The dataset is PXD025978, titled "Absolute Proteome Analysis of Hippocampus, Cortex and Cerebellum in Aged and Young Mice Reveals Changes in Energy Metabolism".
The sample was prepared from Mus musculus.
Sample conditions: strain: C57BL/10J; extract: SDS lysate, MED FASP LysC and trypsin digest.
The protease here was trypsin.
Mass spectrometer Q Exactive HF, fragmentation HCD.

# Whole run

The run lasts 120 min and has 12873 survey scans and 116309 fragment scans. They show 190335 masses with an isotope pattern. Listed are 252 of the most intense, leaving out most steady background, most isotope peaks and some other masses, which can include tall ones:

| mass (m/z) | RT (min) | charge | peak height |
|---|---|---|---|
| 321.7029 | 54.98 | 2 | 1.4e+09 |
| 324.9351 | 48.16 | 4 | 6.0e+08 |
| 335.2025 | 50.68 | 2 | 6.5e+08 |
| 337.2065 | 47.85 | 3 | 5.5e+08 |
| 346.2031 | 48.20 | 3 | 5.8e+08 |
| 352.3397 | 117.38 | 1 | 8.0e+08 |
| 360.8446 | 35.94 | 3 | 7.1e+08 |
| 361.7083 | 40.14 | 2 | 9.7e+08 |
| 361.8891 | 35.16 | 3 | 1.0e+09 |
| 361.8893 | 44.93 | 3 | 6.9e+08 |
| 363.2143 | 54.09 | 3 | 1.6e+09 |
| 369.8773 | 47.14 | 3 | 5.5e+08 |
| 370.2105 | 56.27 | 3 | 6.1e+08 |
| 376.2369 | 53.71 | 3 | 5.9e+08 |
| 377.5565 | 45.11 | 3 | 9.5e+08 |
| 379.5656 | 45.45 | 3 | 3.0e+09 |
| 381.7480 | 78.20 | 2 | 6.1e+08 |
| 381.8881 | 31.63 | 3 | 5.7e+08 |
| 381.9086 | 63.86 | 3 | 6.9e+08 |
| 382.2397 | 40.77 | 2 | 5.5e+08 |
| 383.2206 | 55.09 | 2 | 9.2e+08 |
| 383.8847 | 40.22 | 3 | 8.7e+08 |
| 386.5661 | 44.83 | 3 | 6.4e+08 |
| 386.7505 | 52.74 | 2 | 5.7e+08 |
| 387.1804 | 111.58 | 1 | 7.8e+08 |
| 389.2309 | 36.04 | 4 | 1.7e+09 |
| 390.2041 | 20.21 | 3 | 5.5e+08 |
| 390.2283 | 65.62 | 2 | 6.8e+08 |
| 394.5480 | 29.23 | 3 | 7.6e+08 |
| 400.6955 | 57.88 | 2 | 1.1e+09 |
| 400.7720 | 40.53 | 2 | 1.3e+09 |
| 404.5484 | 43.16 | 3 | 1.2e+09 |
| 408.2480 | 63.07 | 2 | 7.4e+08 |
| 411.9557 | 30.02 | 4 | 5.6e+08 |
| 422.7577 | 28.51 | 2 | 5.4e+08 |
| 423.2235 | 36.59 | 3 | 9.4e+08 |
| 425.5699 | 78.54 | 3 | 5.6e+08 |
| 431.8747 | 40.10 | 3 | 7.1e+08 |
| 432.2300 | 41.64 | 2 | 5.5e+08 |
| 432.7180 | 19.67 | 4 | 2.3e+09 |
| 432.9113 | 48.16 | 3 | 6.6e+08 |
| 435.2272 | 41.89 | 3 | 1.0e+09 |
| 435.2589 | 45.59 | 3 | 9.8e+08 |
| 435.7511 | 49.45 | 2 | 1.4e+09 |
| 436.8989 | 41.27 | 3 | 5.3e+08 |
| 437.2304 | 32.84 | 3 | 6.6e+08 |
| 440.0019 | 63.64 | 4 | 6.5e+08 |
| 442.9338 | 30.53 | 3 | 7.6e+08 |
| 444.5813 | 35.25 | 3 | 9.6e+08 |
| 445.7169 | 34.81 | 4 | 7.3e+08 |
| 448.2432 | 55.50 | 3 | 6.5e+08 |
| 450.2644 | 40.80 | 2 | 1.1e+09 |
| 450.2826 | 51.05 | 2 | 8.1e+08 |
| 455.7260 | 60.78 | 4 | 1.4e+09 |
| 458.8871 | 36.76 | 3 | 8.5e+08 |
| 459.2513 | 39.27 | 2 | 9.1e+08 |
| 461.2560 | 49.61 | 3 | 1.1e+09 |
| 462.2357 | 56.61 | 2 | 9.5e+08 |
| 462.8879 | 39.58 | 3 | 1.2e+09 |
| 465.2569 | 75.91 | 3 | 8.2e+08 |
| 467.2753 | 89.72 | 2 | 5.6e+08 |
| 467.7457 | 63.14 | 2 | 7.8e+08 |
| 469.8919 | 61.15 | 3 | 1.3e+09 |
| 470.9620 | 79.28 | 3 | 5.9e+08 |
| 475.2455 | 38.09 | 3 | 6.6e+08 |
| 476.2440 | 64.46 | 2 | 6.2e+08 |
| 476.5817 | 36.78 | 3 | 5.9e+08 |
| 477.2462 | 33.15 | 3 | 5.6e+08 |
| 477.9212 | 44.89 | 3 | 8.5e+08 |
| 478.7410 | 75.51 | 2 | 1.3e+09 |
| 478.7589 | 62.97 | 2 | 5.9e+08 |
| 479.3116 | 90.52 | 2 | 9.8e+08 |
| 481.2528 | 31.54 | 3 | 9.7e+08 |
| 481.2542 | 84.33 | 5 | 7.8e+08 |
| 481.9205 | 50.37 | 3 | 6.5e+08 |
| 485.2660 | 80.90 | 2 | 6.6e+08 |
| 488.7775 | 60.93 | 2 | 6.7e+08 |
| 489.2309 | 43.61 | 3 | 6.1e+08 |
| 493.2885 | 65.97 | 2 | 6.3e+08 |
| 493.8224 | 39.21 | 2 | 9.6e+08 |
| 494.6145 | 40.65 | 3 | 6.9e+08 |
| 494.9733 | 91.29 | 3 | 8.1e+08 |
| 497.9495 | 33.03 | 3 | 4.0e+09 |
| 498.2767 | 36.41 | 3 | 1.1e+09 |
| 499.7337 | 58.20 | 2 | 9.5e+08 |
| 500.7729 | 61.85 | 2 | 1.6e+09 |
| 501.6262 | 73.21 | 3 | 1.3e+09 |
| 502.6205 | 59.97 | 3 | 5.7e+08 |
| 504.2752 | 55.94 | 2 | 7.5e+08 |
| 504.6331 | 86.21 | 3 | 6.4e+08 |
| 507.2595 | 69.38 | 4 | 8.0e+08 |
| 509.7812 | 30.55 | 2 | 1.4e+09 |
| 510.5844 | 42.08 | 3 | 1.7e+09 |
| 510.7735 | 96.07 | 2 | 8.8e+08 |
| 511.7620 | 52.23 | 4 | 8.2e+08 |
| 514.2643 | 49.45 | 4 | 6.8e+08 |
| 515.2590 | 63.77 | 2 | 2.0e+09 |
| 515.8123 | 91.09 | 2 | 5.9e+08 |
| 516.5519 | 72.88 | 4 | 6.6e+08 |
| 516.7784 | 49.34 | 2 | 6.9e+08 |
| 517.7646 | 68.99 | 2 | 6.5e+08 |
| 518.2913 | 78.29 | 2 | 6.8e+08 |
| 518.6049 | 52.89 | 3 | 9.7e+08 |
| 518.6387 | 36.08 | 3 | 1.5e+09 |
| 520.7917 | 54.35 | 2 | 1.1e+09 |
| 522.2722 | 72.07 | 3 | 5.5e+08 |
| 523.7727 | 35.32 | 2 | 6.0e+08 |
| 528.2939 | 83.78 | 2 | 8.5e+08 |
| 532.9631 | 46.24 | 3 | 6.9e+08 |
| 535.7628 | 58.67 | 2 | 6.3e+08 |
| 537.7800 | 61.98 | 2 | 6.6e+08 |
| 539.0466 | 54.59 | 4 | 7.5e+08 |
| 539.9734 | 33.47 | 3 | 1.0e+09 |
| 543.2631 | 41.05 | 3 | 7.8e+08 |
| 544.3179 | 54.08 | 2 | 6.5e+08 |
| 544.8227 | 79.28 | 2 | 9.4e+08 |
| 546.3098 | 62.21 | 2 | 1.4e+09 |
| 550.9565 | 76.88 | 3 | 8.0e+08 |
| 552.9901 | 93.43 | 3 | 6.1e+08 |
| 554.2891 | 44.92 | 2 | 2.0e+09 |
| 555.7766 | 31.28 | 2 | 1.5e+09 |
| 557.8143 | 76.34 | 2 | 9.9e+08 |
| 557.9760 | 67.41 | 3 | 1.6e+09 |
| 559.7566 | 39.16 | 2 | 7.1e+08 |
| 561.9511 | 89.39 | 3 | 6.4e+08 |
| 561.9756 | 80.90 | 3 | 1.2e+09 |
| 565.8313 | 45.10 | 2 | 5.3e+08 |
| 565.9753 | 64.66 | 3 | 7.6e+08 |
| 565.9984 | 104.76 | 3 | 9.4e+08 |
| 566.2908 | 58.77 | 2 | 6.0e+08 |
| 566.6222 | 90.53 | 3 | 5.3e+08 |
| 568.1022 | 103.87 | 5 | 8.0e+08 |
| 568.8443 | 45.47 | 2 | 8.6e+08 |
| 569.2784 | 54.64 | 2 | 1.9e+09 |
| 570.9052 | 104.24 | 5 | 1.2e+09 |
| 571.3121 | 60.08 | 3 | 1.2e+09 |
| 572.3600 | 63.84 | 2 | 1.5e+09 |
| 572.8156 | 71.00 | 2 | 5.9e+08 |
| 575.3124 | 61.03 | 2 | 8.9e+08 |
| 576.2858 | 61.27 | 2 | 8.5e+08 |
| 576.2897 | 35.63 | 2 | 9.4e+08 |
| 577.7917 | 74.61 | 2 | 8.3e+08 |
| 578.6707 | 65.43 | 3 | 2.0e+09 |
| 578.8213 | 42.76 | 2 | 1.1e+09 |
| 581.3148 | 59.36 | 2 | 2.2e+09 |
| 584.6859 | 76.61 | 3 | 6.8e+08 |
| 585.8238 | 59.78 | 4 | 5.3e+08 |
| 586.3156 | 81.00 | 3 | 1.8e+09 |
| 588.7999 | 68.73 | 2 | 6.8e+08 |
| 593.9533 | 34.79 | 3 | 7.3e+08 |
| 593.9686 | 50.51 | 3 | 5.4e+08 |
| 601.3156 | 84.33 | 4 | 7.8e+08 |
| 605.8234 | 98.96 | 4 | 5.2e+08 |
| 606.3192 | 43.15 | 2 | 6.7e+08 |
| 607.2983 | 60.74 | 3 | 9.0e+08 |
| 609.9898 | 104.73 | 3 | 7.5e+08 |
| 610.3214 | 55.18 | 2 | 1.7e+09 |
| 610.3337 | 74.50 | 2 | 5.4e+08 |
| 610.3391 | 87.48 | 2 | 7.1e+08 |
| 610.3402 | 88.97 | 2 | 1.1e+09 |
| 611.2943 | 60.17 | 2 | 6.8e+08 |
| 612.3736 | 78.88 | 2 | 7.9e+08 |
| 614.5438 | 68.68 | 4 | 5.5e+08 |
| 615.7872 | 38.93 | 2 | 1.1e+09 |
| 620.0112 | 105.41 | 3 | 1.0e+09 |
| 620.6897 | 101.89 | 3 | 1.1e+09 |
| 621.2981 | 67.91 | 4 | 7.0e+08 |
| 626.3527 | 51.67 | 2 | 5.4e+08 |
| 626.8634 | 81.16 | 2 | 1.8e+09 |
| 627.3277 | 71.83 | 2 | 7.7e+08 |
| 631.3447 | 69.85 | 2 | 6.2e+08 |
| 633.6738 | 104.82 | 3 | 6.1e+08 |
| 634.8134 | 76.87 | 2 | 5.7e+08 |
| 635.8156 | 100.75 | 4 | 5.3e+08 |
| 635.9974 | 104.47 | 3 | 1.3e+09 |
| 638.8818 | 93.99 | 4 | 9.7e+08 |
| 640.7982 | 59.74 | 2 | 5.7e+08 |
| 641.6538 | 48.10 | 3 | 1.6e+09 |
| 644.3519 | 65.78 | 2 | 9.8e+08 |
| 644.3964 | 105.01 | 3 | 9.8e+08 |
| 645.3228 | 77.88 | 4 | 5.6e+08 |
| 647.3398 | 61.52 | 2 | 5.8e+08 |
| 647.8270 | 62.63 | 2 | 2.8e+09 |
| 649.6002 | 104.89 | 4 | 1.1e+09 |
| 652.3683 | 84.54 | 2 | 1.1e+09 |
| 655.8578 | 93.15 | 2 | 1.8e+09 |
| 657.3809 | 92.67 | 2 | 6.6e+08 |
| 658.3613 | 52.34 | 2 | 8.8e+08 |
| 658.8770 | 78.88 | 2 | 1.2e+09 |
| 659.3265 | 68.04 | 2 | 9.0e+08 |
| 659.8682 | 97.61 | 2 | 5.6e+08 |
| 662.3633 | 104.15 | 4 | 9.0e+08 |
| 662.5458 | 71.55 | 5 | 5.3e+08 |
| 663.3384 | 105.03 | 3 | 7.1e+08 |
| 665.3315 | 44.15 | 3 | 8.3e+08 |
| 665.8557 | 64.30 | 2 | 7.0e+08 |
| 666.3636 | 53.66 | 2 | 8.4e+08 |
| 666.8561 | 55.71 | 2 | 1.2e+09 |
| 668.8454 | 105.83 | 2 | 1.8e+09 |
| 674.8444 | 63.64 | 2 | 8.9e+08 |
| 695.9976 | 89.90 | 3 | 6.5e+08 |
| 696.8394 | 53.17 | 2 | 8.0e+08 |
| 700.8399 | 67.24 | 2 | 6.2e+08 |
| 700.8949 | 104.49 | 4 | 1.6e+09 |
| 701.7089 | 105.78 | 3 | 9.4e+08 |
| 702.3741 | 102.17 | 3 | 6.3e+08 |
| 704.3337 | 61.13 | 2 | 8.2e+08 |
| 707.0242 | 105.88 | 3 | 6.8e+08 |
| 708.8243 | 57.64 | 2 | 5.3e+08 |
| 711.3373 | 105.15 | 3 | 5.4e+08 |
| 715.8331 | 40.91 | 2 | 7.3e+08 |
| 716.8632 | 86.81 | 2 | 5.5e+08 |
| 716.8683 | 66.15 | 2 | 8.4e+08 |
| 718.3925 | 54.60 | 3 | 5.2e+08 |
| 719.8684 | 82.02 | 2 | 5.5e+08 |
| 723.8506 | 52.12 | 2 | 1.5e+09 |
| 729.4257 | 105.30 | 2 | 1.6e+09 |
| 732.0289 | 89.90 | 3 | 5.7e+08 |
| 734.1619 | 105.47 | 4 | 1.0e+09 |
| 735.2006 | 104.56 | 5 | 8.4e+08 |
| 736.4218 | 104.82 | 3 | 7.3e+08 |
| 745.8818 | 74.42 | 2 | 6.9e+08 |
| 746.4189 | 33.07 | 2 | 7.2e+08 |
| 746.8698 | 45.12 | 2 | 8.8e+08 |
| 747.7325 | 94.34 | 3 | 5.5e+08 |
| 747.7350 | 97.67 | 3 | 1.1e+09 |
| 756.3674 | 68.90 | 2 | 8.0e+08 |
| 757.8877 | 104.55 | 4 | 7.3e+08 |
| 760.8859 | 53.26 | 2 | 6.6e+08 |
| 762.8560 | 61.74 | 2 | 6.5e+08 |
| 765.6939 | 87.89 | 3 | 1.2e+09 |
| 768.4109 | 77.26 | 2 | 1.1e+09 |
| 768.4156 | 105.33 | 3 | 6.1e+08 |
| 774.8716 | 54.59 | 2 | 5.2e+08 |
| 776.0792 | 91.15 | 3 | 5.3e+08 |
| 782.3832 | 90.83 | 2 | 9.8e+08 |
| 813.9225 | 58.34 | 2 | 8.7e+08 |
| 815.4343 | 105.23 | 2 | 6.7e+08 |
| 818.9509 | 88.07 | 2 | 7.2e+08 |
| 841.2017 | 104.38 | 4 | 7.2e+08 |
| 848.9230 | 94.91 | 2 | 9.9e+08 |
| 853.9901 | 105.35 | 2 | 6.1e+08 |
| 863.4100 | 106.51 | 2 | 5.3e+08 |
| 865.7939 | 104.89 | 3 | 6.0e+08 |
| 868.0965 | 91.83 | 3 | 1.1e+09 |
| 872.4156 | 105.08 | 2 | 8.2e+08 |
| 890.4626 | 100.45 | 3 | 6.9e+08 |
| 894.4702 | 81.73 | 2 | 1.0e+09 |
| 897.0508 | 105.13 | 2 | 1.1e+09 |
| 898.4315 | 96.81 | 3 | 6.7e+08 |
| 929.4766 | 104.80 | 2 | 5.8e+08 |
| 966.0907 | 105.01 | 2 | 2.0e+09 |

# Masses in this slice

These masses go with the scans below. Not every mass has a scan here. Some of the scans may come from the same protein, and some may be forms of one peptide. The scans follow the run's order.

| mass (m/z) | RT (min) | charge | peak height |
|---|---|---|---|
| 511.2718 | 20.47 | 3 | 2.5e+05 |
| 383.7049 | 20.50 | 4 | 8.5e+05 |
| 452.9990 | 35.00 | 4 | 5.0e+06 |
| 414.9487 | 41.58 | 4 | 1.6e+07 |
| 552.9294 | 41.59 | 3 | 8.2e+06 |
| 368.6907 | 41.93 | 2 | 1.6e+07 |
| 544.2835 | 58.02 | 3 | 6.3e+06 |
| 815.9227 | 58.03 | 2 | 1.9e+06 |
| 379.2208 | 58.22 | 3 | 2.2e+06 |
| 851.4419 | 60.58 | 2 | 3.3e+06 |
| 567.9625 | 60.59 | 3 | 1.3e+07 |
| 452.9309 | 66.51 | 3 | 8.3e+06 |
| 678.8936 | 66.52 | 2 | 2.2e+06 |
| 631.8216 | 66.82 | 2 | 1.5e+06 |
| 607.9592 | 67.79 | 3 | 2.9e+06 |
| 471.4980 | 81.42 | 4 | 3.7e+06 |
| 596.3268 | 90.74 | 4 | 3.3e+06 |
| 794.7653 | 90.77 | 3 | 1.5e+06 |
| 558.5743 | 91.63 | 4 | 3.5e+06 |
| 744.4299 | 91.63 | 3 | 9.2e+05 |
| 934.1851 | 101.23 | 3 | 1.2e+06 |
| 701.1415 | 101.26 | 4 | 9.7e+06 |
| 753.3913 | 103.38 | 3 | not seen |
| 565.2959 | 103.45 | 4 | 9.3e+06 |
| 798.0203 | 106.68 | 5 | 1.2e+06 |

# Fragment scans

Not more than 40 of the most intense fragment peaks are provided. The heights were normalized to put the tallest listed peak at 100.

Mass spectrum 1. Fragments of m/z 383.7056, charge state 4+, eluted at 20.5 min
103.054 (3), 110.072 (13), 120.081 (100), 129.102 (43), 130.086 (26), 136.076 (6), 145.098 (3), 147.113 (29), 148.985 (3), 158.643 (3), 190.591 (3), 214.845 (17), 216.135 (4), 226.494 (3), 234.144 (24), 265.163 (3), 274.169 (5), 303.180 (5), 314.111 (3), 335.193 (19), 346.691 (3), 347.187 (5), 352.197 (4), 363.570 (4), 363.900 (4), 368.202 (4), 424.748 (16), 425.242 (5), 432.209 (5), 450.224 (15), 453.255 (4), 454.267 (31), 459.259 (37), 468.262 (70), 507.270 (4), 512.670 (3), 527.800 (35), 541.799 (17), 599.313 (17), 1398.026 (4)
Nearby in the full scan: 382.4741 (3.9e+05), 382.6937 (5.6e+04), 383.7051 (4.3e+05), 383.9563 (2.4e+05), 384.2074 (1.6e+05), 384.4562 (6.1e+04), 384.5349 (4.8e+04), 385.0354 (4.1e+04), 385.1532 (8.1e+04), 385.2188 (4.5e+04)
Peptide call: SPHRRTLSFDTSK (near certain, 99%)
Fragment annotation: imm H 110.072; imm F 120.081; y1-H2O 129.102; y1-NH3 130.086; y1 147.113; y2-H2O 216.135; y2 234.144; y3 335.193; b6 2+ 368.202; b7 2+ 424.748; y4-H2O 432.209; y4 450.224; b8-H2O 2+ 459.259; b8 2+ 468.262; b9 2+ 541.799; b10 2+ 599.313

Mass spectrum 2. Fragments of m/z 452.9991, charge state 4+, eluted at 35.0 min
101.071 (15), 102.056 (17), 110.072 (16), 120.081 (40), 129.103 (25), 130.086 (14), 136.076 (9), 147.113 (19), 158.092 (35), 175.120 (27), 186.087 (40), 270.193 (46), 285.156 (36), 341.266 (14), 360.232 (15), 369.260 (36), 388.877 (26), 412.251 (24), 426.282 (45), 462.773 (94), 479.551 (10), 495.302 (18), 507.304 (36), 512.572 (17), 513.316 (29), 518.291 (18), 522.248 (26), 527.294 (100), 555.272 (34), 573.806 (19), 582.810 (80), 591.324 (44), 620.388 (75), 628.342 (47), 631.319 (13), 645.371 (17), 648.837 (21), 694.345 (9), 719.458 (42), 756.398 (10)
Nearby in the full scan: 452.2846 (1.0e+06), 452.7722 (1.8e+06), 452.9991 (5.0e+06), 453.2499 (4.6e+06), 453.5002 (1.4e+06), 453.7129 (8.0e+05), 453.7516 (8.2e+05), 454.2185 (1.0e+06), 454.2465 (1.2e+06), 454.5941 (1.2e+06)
Peptide call: RLVGSDQETLRIHER (near certain, 99%)
Fragment annotation: imm Q 101.071; imm E 102.056; imm H 110.072; y1-NH3 158.092; y1 175.120; b2 270.193; a3 341.266; b3 369.260; y6 2+ 412.251; b4 426.282; y7 2+ 462.773; b5-H2O 495.302; b5 513.316; y8-H2O 2+ 518.291; y8 2+ 527.294; y9-NH3 2+ 582.810; y9 2+ 591.324; b6 628.342; y10 2+ 648.837; b7 756.398
Another precursor seems to contribute: NAVLGFRK (2+, m/z 452.77): y1 147.113; b2 186.087; b3 285.156; y4 507.304; y5 620.388; y6 719.458

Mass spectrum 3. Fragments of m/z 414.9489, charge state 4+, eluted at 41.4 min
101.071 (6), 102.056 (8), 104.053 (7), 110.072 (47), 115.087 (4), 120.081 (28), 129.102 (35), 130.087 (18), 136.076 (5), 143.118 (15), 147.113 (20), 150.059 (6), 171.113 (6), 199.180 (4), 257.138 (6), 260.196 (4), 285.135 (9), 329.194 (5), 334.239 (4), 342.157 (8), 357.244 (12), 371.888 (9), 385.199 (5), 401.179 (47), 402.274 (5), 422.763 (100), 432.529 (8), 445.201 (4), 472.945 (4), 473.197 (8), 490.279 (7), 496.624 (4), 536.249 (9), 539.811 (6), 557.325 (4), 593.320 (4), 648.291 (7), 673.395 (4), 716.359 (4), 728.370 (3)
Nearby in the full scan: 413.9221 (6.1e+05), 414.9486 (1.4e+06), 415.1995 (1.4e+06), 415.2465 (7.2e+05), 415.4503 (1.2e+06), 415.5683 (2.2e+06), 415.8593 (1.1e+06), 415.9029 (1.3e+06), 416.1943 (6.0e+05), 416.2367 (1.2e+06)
Peptide call: HFGMLHRWDDSQK (near certain, 99%)
Fragment annotation: imm Q 101.071; imm M 104.053; imm H 110.072; imm F 120.081; y1-H2O 129.102; y1-NH3 130.087; y1 147.113; a2 257.138; b2 285.135; b3 342.157; b10 3+ 432.529; a4 445.201; b4 473.197; y8 2+ 536.249; b10 2+ 648.291

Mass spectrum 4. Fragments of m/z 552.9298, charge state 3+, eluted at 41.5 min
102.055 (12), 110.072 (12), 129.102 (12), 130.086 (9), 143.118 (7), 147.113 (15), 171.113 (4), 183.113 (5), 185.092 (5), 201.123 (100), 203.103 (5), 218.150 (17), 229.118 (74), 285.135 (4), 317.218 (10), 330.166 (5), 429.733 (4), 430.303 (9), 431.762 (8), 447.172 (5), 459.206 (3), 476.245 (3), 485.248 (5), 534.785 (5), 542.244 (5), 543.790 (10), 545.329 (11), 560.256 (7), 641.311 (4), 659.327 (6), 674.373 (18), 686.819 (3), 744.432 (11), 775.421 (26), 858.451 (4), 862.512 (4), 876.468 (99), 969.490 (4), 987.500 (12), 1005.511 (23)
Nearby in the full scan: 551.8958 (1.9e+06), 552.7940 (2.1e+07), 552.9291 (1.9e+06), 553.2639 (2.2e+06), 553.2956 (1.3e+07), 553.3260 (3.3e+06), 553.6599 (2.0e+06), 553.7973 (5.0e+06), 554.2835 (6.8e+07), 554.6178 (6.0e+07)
Peptide call: HFGMLHRWDDSQK (toss-up, 60%)
Fragment annotation: imm H 110.072; y1-H2O 129.102; y1-NH3 130.086; y1 147.113; b2 285.135; y7-NH3 2+ 459.206; y11 2+ 686.819
Another precursor seems to contribute: VETTEDLVAK (2+, m/z 552.79): y2 218.150; b2 229.118; y3 317.218; b3 330.166; y4 430.303; y5 545.329; b5 560.256; y6 674.373; y7 775.421; y8 876.468; y9 1005.511

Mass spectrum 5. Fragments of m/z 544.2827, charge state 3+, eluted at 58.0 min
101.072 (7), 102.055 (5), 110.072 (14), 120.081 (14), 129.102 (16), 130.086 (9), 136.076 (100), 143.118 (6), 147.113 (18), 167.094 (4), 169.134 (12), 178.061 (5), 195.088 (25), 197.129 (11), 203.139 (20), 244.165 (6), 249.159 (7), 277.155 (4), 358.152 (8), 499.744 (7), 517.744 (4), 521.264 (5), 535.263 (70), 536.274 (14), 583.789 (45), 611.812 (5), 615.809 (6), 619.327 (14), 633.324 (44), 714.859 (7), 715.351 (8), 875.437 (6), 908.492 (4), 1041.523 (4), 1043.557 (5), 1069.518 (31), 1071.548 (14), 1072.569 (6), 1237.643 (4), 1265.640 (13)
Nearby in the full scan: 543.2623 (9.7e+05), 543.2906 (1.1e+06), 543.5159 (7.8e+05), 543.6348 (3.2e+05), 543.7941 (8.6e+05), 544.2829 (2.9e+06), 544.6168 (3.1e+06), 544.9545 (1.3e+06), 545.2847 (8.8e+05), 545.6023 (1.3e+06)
Peptide call: GHYAERVGAGAPVYLA (very likely, 90%)
Fragment annotation: imm E 102.055; imm H 110.072; imm Y 136.076; a2 167.094; internal-PV-CO 169.134; b2 195.088; internal-PV 197.129; y2 203.139; internal-YL-CO 249.159; internal-YL 277.155; b3 358.152; b10 2+ 499.744; b11 2+ 535.263; b12 2+ 583.789; b13 2+ 633.324; b14 2+ 714.859; a11 1041.523; b11 1069.518; a13 1237.643; b13 1265.640

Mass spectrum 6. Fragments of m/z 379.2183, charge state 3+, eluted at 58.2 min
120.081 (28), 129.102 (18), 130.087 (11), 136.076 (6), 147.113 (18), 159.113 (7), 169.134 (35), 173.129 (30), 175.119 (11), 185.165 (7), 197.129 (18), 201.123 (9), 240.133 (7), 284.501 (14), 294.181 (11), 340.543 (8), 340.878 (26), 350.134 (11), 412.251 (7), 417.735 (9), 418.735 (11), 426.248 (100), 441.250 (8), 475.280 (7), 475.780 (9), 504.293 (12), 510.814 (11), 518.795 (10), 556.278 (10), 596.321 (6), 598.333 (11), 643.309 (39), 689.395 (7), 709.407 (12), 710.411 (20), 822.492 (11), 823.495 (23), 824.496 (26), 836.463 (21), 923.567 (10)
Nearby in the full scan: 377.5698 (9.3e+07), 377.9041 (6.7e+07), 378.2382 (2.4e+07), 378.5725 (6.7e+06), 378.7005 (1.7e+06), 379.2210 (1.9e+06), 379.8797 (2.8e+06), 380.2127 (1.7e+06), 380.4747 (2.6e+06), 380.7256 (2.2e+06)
Peptide call: VSLFERVTGK (very likely, 90%)
Fragment annotation: imm F 120.081; y1-H2O 129.102; y1-NH3 130.087; y1 147.113; a2 159.113; y7 2+ 418.735; y8 2+ 475.280; y9 2+ 518.795; y6 689.395; y7 836.463

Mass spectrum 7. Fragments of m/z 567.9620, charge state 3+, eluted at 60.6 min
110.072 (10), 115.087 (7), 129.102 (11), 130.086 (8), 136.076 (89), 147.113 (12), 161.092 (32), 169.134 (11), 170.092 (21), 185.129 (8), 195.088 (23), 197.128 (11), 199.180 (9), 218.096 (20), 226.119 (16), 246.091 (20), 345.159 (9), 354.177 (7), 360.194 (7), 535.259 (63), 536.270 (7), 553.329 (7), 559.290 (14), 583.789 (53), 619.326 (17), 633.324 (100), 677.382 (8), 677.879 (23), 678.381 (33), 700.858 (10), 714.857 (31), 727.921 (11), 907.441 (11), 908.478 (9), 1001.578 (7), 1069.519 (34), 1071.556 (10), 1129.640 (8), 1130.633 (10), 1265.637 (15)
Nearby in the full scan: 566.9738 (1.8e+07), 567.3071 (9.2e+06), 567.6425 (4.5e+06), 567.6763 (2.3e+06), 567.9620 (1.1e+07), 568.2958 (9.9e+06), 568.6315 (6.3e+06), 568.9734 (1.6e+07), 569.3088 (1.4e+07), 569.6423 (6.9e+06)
Relative to scan 5, the neutral mass is about 71.04 Da heavier. Recurring here: that scan's b2, b11, b11 2+, b12 2+, b13, b13 2+ and b14 2+.
Peptide call: GHYAERVGAGAPVYLAA (very likely, 90%)
Fragment annotation: imm H 110.072; imm Y 136.076; y2 161.092; internal-PV-CO 169.134; internal-LA 185.129; b2 195.088; internal-PV 197.128; internal-GAP 226.119; internal-PVY 360.194; b11 2+ 535.259; b12 2+ 583.789; b13 2+ 633.324; b14 2+ 714.857; b11 1069.519; b13 1265.637

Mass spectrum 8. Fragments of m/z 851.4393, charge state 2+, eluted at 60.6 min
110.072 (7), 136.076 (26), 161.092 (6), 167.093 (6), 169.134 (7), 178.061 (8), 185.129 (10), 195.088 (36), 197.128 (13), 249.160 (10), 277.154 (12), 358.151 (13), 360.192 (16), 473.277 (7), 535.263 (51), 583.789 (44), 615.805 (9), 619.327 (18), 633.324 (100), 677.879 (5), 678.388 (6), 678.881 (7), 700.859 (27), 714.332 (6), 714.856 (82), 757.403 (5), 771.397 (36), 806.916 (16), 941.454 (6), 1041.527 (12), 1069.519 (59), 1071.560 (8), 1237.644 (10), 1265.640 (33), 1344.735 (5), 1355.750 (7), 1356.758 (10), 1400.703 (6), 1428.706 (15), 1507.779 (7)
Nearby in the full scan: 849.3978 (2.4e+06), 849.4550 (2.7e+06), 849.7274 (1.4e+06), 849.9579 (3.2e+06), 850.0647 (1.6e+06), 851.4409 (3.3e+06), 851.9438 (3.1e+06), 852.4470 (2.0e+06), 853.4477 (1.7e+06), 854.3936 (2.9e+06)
The same neutral mass as scan 7, at another charge and at about the same time. The peaks in common include scan 7's b2, b11, b11 2+, b12 2+, b13, b13 2+, b14 2+ and y2.
Peptide call: GHYAERVGAGAPVYLAA (near certain, 99%)
Fragment annotation: imm H 110.072; imm Y 136.076; y2 161.092; a2 167.093; internal-PV-CO 169.134; internal-LA 185.129; b2 195.088; internal-PV 197.128; internal-YL-CO 249.160; internal-YL 277.154; b3 358.151; internal-PVY 360.192; internal-PVYL 473.277; b11 2+ 535.263; b12 2+ 583.789; b13 2+ 633.324; b6 714.332; b14 2+ 714.856; b15 2+ 771.397; b16 2+ 806.916; b9 941.454; a11 1041.527; b11 1069.519; a13 1237.644; b13 1265.640; y14 1344.735; a14 1400.703; b14 1428.706; y15 1507.779

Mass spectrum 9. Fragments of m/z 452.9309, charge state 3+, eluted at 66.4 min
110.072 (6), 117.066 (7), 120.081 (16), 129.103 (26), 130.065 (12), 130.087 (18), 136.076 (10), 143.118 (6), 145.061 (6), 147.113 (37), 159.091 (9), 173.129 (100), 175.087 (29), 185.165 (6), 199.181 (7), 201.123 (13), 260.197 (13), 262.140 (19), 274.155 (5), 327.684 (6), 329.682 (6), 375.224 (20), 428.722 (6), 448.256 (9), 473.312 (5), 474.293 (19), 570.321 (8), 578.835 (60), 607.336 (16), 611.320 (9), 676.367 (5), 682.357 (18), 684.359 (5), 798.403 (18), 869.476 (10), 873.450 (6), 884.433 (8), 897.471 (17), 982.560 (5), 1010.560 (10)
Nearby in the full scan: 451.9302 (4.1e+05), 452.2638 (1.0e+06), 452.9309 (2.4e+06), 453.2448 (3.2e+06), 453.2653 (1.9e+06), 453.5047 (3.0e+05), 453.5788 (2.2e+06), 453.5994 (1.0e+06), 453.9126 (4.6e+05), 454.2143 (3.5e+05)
Peptide call: SLWRGNGINVLK (very likely, 90%)
Fragment annotation: y1-H2O 129.103; y1-NH3 130.087; y1 147.113; imm W 159.091; a2 173.129; b2 201.123; y2 260.197; y4 473.312; y10-NH3 2+ 570.321; y10 2+ 578.835

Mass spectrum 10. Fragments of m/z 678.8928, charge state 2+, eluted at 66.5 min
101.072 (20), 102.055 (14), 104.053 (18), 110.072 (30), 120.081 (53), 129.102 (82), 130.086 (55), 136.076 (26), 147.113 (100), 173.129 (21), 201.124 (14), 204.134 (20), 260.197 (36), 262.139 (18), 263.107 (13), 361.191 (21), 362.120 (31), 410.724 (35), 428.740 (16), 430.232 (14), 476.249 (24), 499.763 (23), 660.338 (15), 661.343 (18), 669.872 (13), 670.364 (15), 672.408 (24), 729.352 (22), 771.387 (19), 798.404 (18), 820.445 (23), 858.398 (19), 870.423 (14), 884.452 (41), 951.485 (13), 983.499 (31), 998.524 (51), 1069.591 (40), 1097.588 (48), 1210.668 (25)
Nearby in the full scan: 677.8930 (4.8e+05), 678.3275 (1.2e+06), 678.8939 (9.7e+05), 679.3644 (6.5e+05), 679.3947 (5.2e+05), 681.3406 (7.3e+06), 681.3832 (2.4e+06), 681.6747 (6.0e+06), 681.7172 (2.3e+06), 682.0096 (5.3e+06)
Same neutral mass as scan 9, in a different charge state and at about the same time. Recurring here: scan 9's b2, y1 and y2.
Peptide call: SLWRGNGINVLK (very likely, 90%)
Fragment annotation: y1-H2O 129.102; y1-NH3 130.086; y1 147.113; a2 173.129; b2 201.124; y2 260.197; b9 2+ 499.763; b7 771.387; b9 998.524; a10 1069.591; b10 1097.588; b11 1210.668

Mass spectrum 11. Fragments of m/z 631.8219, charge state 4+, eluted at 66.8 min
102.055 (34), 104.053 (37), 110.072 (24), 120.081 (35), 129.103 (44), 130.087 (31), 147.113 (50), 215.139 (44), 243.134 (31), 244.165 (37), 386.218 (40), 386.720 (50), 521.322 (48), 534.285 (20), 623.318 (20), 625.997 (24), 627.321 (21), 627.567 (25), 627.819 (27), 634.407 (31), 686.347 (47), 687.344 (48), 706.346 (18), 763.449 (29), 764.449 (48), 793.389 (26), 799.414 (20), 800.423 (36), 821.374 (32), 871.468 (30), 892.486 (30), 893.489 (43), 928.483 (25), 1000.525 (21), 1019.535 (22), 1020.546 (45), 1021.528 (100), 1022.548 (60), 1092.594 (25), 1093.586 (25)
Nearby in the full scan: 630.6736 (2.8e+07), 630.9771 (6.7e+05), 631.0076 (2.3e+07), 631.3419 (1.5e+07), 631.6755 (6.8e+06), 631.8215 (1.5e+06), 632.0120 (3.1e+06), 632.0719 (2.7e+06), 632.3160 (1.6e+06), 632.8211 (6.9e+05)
Peptide call: no peptide assigned

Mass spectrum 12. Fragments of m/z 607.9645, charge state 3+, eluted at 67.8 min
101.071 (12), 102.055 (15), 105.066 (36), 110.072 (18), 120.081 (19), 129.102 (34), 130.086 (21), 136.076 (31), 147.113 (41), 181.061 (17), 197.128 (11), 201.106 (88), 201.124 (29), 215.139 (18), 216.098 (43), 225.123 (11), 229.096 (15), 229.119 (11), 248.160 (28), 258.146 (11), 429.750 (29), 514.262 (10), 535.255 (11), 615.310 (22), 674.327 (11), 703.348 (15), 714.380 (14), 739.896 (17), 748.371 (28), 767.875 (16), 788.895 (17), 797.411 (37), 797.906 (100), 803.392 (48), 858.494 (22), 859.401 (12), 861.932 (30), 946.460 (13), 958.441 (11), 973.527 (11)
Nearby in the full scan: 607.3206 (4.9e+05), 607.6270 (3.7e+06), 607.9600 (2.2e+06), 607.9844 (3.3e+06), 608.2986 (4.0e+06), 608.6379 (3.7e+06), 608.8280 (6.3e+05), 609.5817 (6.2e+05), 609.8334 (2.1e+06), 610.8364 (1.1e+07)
Peptide call: SQAEACRAVQEIMQEK with an M+1 precursor (very likely, 90%)
Fragment annotation: imm Q 101.071; imm E 102.055; y1-H2O 129.102; y1-NH3 130.086; y1 147.113; b2 216.098; y2-H2O 258.146; y4 535.255; y12 2+ 703.348; y13 2+ 767.875; y14 2+ 803.392

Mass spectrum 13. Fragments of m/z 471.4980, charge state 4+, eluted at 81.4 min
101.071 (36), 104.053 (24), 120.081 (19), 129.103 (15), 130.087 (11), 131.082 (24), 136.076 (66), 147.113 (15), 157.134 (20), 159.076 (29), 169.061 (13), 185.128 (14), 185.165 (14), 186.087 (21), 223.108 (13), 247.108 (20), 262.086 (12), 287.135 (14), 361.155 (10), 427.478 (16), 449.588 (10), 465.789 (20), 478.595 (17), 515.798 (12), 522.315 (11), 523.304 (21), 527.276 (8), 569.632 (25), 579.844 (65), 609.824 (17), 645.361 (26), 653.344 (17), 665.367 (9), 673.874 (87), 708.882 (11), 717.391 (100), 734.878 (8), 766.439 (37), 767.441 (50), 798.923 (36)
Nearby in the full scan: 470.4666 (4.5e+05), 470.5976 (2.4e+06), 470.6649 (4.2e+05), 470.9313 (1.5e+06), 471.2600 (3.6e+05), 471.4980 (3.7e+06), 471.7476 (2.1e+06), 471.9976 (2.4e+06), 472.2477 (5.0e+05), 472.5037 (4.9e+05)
Peptide call: TGQYSGMLDCARRILAK (near certain, 99%)
Fragment annotation: imm Q 101.071; imm M 104.053; y1-H2O 129.103; y1-NH3 130.087; a2 131.082; imm Y 136.076; y1 147.113; internal-LA-CO 157.134; b2 159.076; internal-LA 185.128; internal-GQ 186.087; b3 287.135; y12 3+ 449.588; y8 2+ 465.789; y13 3+ 478.595; y9 2+ 523.304; y10 2+ 579.844; y11 2+ 645.361; y12-NH3 2+ 665.367; y12 2+ 673.874; y13-NH3 2+ 708.882; y13 2+ 717.391; y14 2+ 798.923

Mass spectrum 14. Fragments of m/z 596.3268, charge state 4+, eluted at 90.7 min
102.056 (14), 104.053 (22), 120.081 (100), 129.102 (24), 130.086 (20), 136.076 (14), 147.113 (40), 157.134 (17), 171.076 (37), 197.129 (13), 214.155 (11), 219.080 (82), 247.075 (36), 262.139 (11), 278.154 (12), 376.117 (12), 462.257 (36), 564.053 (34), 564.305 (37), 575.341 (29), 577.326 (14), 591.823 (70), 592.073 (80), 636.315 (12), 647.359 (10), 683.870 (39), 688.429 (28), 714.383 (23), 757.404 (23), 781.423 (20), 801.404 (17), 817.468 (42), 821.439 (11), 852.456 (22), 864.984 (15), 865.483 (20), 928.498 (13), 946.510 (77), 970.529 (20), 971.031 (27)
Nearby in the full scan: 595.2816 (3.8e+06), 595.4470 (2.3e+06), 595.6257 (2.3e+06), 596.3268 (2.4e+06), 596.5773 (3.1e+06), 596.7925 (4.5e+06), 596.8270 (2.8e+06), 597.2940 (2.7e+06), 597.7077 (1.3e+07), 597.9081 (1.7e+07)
Peptide call: QILRTEGAFGLYRGLAPNFMK (very likely, 90%)
Fragment annotation: imm E 102.056; imm M 104.053; imm F 120.081; y1-H2O 129.102; y1-NH3 130.086; imm Y 136.076; y1 147.113; a2 214.155; y2 278.154; p-H2O 4+ 591.823; p-NH3 4+ 592.073; y5 636.315; y12 2+ 683.870; y19 3+ 714.383; y13 2+ 757.404; b7-NH3 781.423; y15 2+ 821.439; b8-NH3 852.456; b16-H2O 2+ 864.984; b16-H2O 2+ isotope 865.483; b18-H2O 2+ 970.529; b18-NH3 2+ 971.031
Another precursor seems to contribute: DMEELLSLDK (2+, m/z 596.79): b2 247.075; y2 262.139; b3 376.117; y4 462.257; y5 575.341; y6 688.429; y7 817.468; y8 946.510

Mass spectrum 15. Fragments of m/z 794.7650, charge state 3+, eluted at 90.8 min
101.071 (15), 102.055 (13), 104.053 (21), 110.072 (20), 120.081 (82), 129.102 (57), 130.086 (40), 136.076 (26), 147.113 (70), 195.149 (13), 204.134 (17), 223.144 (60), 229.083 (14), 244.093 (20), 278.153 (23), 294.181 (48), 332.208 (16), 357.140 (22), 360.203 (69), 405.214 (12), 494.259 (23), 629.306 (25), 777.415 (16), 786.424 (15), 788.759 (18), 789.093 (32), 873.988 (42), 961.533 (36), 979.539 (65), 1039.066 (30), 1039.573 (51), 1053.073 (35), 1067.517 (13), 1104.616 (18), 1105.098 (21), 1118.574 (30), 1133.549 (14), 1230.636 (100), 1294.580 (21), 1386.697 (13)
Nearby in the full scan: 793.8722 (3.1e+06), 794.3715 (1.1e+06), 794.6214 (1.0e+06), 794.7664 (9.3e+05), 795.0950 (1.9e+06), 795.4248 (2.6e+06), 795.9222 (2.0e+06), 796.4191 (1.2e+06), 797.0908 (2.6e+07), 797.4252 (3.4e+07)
Peptide call: QILRTEGAFGLYRGLAPNFMK (toss-up, 60%)
Fragment annotation: a1 101.071; imm E 102.055; imm M 104.053; imm F 120.081; y1-H2O 129.102; y1-NH3 130.086; imm Y 136.076; y1 147.113; y2 278.153; p-H2O 3+ 788.759; p-NH3 3+ 789.093; b16 2+ 873.988; b18 2+ 979.539; b19 2+ 1053.073; b20 2+ 1118.574

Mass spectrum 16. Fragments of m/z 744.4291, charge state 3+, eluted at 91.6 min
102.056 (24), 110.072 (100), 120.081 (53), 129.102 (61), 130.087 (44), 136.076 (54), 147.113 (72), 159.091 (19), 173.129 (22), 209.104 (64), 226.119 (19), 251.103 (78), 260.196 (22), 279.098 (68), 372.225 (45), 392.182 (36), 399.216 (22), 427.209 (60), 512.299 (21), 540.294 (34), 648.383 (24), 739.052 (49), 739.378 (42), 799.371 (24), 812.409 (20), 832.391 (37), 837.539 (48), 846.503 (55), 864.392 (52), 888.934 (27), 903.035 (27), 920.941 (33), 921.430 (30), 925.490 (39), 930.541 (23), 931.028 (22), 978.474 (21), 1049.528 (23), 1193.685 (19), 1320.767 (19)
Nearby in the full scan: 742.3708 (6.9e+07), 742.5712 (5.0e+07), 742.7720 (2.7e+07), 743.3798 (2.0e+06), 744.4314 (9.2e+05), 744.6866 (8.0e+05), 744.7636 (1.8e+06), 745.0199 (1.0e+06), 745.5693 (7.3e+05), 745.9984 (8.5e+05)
Peptide call: AFAHITGGGLLENIPRVLPQK (very likely, 90%)
Fragment annotation: imm E 102.056; imm H 110.072; imm F 120.081; y1-H2O 129.102; y1-NH3 130.087; y1 147.113; internal-AH 209.104; internal-PQ 226.119; y3 372.225; a4 399.216; b4 427.209; a5 512.299; b5 540.294; b9 812.409; y7 837.539; y16 2+ 846.503; y17 2+ 903.035; b10 925.490; b18 2+ 930.541; y10 1193.685

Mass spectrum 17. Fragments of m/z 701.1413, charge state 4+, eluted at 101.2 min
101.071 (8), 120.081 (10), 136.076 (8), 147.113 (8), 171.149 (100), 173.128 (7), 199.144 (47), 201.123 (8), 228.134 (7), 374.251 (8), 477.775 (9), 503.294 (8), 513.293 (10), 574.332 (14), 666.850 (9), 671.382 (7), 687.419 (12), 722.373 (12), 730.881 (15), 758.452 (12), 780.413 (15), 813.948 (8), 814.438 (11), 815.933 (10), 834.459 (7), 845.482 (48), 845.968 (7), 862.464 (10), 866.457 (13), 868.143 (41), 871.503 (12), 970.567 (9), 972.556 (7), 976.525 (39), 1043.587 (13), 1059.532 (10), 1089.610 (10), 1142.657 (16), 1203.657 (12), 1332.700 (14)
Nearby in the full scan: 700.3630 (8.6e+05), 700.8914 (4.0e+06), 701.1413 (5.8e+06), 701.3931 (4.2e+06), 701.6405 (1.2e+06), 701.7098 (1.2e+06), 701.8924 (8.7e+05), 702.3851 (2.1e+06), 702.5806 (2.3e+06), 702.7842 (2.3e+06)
Peptide call: VVTSGGRVLTVTAVQENLMSALAEARK with an M+1 precursor (near certain, 99%)
Fragment annotation: imm Q 101.071; y1 147.113; a2 171.149; internal-VT-CO 173.128; b2 199.144; internal-VT 201.123; internal-VQ 228.134; y3 374.251; y4 503.294; y5 574.332; y12 2+ 666.850; y6 687.419; y13-NH3 2+ 722.373; y13 2+ 730.881; y7 758.452; y14 2+ 780.413; y15 2+ 815.933; y24 3+ 834.459; y8 845.482; y16 2+ 866.457; y25 3+ 868.143; b10 970.567; y9 976.525; y10 1089.610; y11 1203.657; y12 1332.700

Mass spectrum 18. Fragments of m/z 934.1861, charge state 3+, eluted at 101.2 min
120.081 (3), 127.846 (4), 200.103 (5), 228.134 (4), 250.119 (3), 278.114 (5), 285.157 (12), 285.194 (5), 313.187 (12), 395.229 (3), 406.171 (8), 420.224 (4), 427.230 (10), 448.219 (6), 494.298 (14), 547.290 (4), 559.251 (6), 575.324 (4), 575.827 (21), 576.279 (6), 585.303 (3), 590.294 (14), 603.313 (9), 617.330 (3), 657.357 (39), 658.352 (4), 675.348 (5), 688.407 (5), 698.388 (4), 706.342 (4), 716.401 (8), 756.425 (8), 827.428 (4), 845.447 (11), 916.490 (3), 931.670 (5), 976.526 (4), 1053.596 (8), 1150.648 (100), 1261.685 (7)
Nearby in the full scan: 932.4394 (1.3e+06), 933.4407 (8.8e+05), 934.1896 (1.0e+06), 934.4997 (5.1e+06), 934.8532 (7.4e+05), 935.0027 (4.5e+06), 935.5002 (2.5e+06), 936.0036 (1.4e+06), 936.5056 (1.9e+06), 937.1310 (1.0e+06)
Peptide call: VVTSGGRVLTVTAVQENLMSALAEARK (toss-up, 60%)
Fragment annotation: b7 657.357; b8 756.425; y9 976.526; y21 2+ 1150.648

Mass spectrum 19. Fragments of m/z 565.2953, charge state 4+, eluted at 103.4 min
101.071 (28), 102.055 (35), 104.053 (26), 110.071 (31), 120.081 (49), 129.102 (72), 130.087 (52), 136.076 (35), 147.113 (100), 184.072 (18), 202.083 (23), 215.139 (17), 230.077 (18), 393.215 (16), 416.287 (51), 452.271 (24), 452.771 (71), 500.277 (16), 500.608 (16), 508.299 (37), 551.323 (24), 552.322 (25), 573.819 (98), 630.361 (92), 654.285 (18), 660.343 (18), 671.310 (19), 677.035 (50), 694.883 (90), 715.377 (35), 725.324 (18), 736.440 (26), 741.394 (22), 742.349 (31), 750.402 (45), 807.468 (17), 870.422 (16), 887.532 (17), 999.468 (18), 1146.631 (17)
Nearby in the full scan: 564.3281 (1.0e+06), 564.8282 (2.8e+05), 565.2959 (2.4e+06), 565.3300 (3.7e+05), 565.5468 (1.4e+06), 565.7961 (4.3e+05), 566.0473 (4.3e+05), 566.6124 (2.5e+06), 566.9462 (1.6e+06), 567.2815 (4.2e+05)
Peptide call: NDGRIDAQEIMQSLRDLGVK (near certain, 99%)
Fragment annotation: imm Q 101.071; imm E 102.055; imm M 104.053; y1-H2O 129.102; y1-NH3 130.087; y1 147.113; a2 202.083; b2 230.077; y4 416.287; y9 2+ 508.299; y10 2+ 573.819; y11 2+ 630.361; b6-NH3 654.285; b6 671.310; y18 3+ 677.035; y12 2+ 694.883; y19 3+ 715.377; b7-NH3 725.324; b7 742.349; y13-NH3 2+ 750.402; y8 887.532; y10 1146.631

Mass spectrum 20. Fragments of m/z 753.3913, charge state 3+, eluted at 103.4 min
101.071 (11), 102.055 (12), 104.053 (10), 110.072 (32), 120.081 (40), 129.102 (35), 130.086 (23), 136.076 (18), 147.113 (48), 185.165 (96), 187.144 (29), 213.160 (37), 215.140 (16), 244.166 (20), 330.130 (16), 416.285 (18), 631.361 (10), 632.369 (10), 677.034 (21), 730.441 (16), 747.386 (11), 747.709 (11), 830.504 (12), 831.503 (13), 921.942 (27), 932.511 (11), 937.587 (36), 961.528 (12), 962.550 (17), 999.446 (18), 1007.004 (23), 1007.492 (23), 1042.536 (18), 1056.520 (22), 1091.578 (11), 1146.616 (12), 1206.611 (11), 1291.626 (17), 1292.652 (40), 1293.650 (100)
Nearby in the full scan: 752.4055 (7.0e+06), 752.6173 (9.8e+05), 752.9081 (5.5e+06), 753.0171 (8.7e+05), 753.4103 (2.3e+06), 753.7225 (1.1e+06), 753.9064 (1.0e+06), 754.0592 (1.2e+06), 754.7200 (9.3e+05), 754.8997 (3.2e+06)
Same neutral mass as scan 19, at another charge and at about the same time. Shared peaks include that scan's y1, y4, y10 and y18 3+.
Peptide call: NDGRIDAQEIMQSLRDLGVK (very likely, 90%)
Fragment annotation: imm Q 101.071; imm E 102.055; imm M 104.053; y1-H2O 129.102; y1-NH3 130.086; y1 147.113; y4 416.285; y18 3+ 677.034; p-H2O 3+ 747.386; p-NH3 3+ 747.709; b16 2+ 921.942; b9 999.446; b18 2+ 1007.004; b19 2+ 1056.520; y10 1146.616

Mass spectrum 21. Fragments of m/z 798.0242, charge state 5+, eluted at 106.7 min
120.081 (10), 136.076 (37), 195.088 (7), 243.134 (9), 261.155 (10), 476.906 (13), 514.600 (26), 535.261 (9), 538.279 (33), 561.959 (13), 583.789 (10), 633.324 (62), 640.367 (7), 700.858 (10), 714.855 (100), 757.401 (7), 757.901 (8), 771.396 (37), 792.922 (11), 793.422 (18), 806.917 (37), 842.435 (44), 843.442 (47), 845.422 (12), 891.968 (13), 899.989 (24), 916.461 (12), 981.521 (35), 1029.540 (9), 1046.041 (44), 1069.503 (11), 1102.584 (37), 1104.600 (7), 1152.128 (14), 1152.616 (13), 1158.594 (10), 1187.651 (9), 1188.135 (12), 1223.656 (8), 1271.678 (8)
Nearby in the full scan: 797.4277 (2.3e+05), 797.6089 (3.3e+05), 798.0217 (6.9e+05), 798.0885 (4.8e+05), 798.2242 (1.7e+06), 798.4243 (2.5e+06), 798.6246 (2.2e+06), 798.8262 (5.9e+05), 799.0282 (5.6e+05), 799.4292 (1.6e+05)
Against scan 7, the neutral mass is about 2284.22 Da heavier. Recurring here: scan 7's b2, b11 2+, b12 2+, b13 2+ and b14 2+.
Peptide call: GHYAERVGAGAPVYLAAVLEYLTAEILELAGNAARDNK (near certain, 99%)
Fragment annotation: imm Y 136.076; b2 195.088; internal-LE 243.134; y2 261.155; b14 3+ 476.906; b15 3+ 514.600; b11 2+ 535.261; b16 3+ 538.279; b17 3+ 561.959; b12 2+ 583.789; b13 2+ 633.324; b14 2+ 714.855; y14 2+ 757.401; y14 2+ isotope 757.901; b15 2+ 771.396; y15 2+ 792.922; y15 2+ isotope 793.422; b16 2+ 806.917; b17 2+ 842.435; y16 2+ 843.442; y8 845.422; b18 2+ 891.968; y17 2+ 899.989; y9 916.461; y18 2+ 981.521; y10 1029.540; y19 2+ 1046.041; y20 2+ 1102.584; y11 1158.594; y12 1271.678

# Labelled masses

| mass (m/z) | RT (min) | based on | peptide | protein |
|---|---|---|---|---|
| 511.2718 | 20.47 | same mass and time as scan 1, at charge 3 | SPHRRTLSFDTSK | Rab11fip2 |
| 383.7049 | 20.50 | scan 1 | SPHRRTLSFDTSK | Rab11fip2 |
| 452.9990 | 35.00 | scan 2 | RLVGSDQETLRIHER | Slc25a25 |
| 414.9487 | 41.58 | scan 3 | HFGMLHRWDDSQK | Cdc37 |
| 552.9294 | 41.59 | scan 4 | HFGMLHRWDDSQK (uncertain) | Cdc37, if the peptide is right |
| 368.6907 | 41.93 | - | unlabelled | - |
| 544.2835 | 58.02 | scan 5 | GHYAERVGAGAPVYLA | H2ax |
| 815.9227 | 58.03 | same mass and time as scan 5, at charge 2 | GHYAERVGAGAPVYLA | H2ax |
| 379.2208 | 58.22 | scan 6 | VSLFERVTGK | Rab11fip2 |
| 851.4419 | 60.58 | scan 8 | GHYAERVGAGAPVYLAA | H2ax |
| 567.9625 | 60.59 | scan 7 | GHYAERVGAGAPVYLAA | H2ax |
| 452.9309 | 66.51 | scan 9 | SLWRGNGINVLK | Slc25a25 (or a close relative) |
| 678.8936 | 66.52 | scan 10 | SLWRGNGINVLK | Slc25a25 (or a close relative) |
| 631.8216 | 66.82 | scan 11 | unlabelled | - |
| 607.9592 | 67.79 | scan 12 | SQAEACRAVQEIMQEK with an M+1 precursor | Gart |
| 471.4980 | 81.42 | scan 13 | TGQYSGMLDCARRILAK | Slc25a25 |
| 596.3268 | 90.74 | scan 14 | QILRTEGAFGLYRGLAPNFMK | Slc25a25 |
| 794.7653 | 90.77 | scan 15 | QILRTEGAFGLYRGLAPNFMK (uncertain) | Slc25a25, if the peptide is right |
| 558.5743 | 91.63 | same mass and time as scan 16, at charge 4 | AFAHITGGGLLENIPRVLPQK | Gart |
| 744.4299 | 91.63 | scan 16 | AFAHITGGGLLENIPRVLPQK | Gart |
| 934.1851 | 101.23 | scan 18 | VVTSGGRVLTVTAVQENLMSALAEARK (uncertain) | Gart, if the peptide is right |
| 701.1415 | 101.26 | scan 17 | VVTSGGRVLTVTAVQENLMSALAEARK with an M+1 precursor | Gart |
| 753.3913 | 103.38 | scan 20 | NDGRIDAQEIMQSLRDLGVK | Slc25a25 |
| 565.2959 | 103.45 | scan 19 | NDGRIDAQEIMQSLRDLGVK | Slc25a25 |
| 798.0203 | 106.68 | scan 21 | GHYAERVGAGAPVYLAAVLEYLTAEILELAGNAARDNK | H2ax |

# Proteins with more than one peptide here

- Scans 1 and 6: 2 peptides of Rab11 family-interacting protein 2 (Rab11fip2, G3XA57). These scans cover residues 270-282 and 357-366 of its 512 residues.
- Scans 2, 9, 10, 13, 14, 19 and 20: 5 peptides of Mitochondrial adenyl nucleotide antiporter SLC25A25 (Slc25a25, A2ASZ8). These scans cover residues 94-113, 241-252, 269-283, 313-329 and 425-445 of its 469 residues. 1 of the peptides could also come from a close relative. Scan 15 may belong here too.
- Scans 5, 7, 8 and 21: 3 peptides of Histone H2AX (H2ax, P27661). These scans cover residues 38-75 of its 143 residues.
- Scans 12, 16 and 17: 3 peptides of Trifunctional purine biosynthetic protein adenosine-3 (Gart, Q64737). These scans cover residues 163-178, 379-405 and 677-697 of its 1010 residues. Scan 18 may belong here too.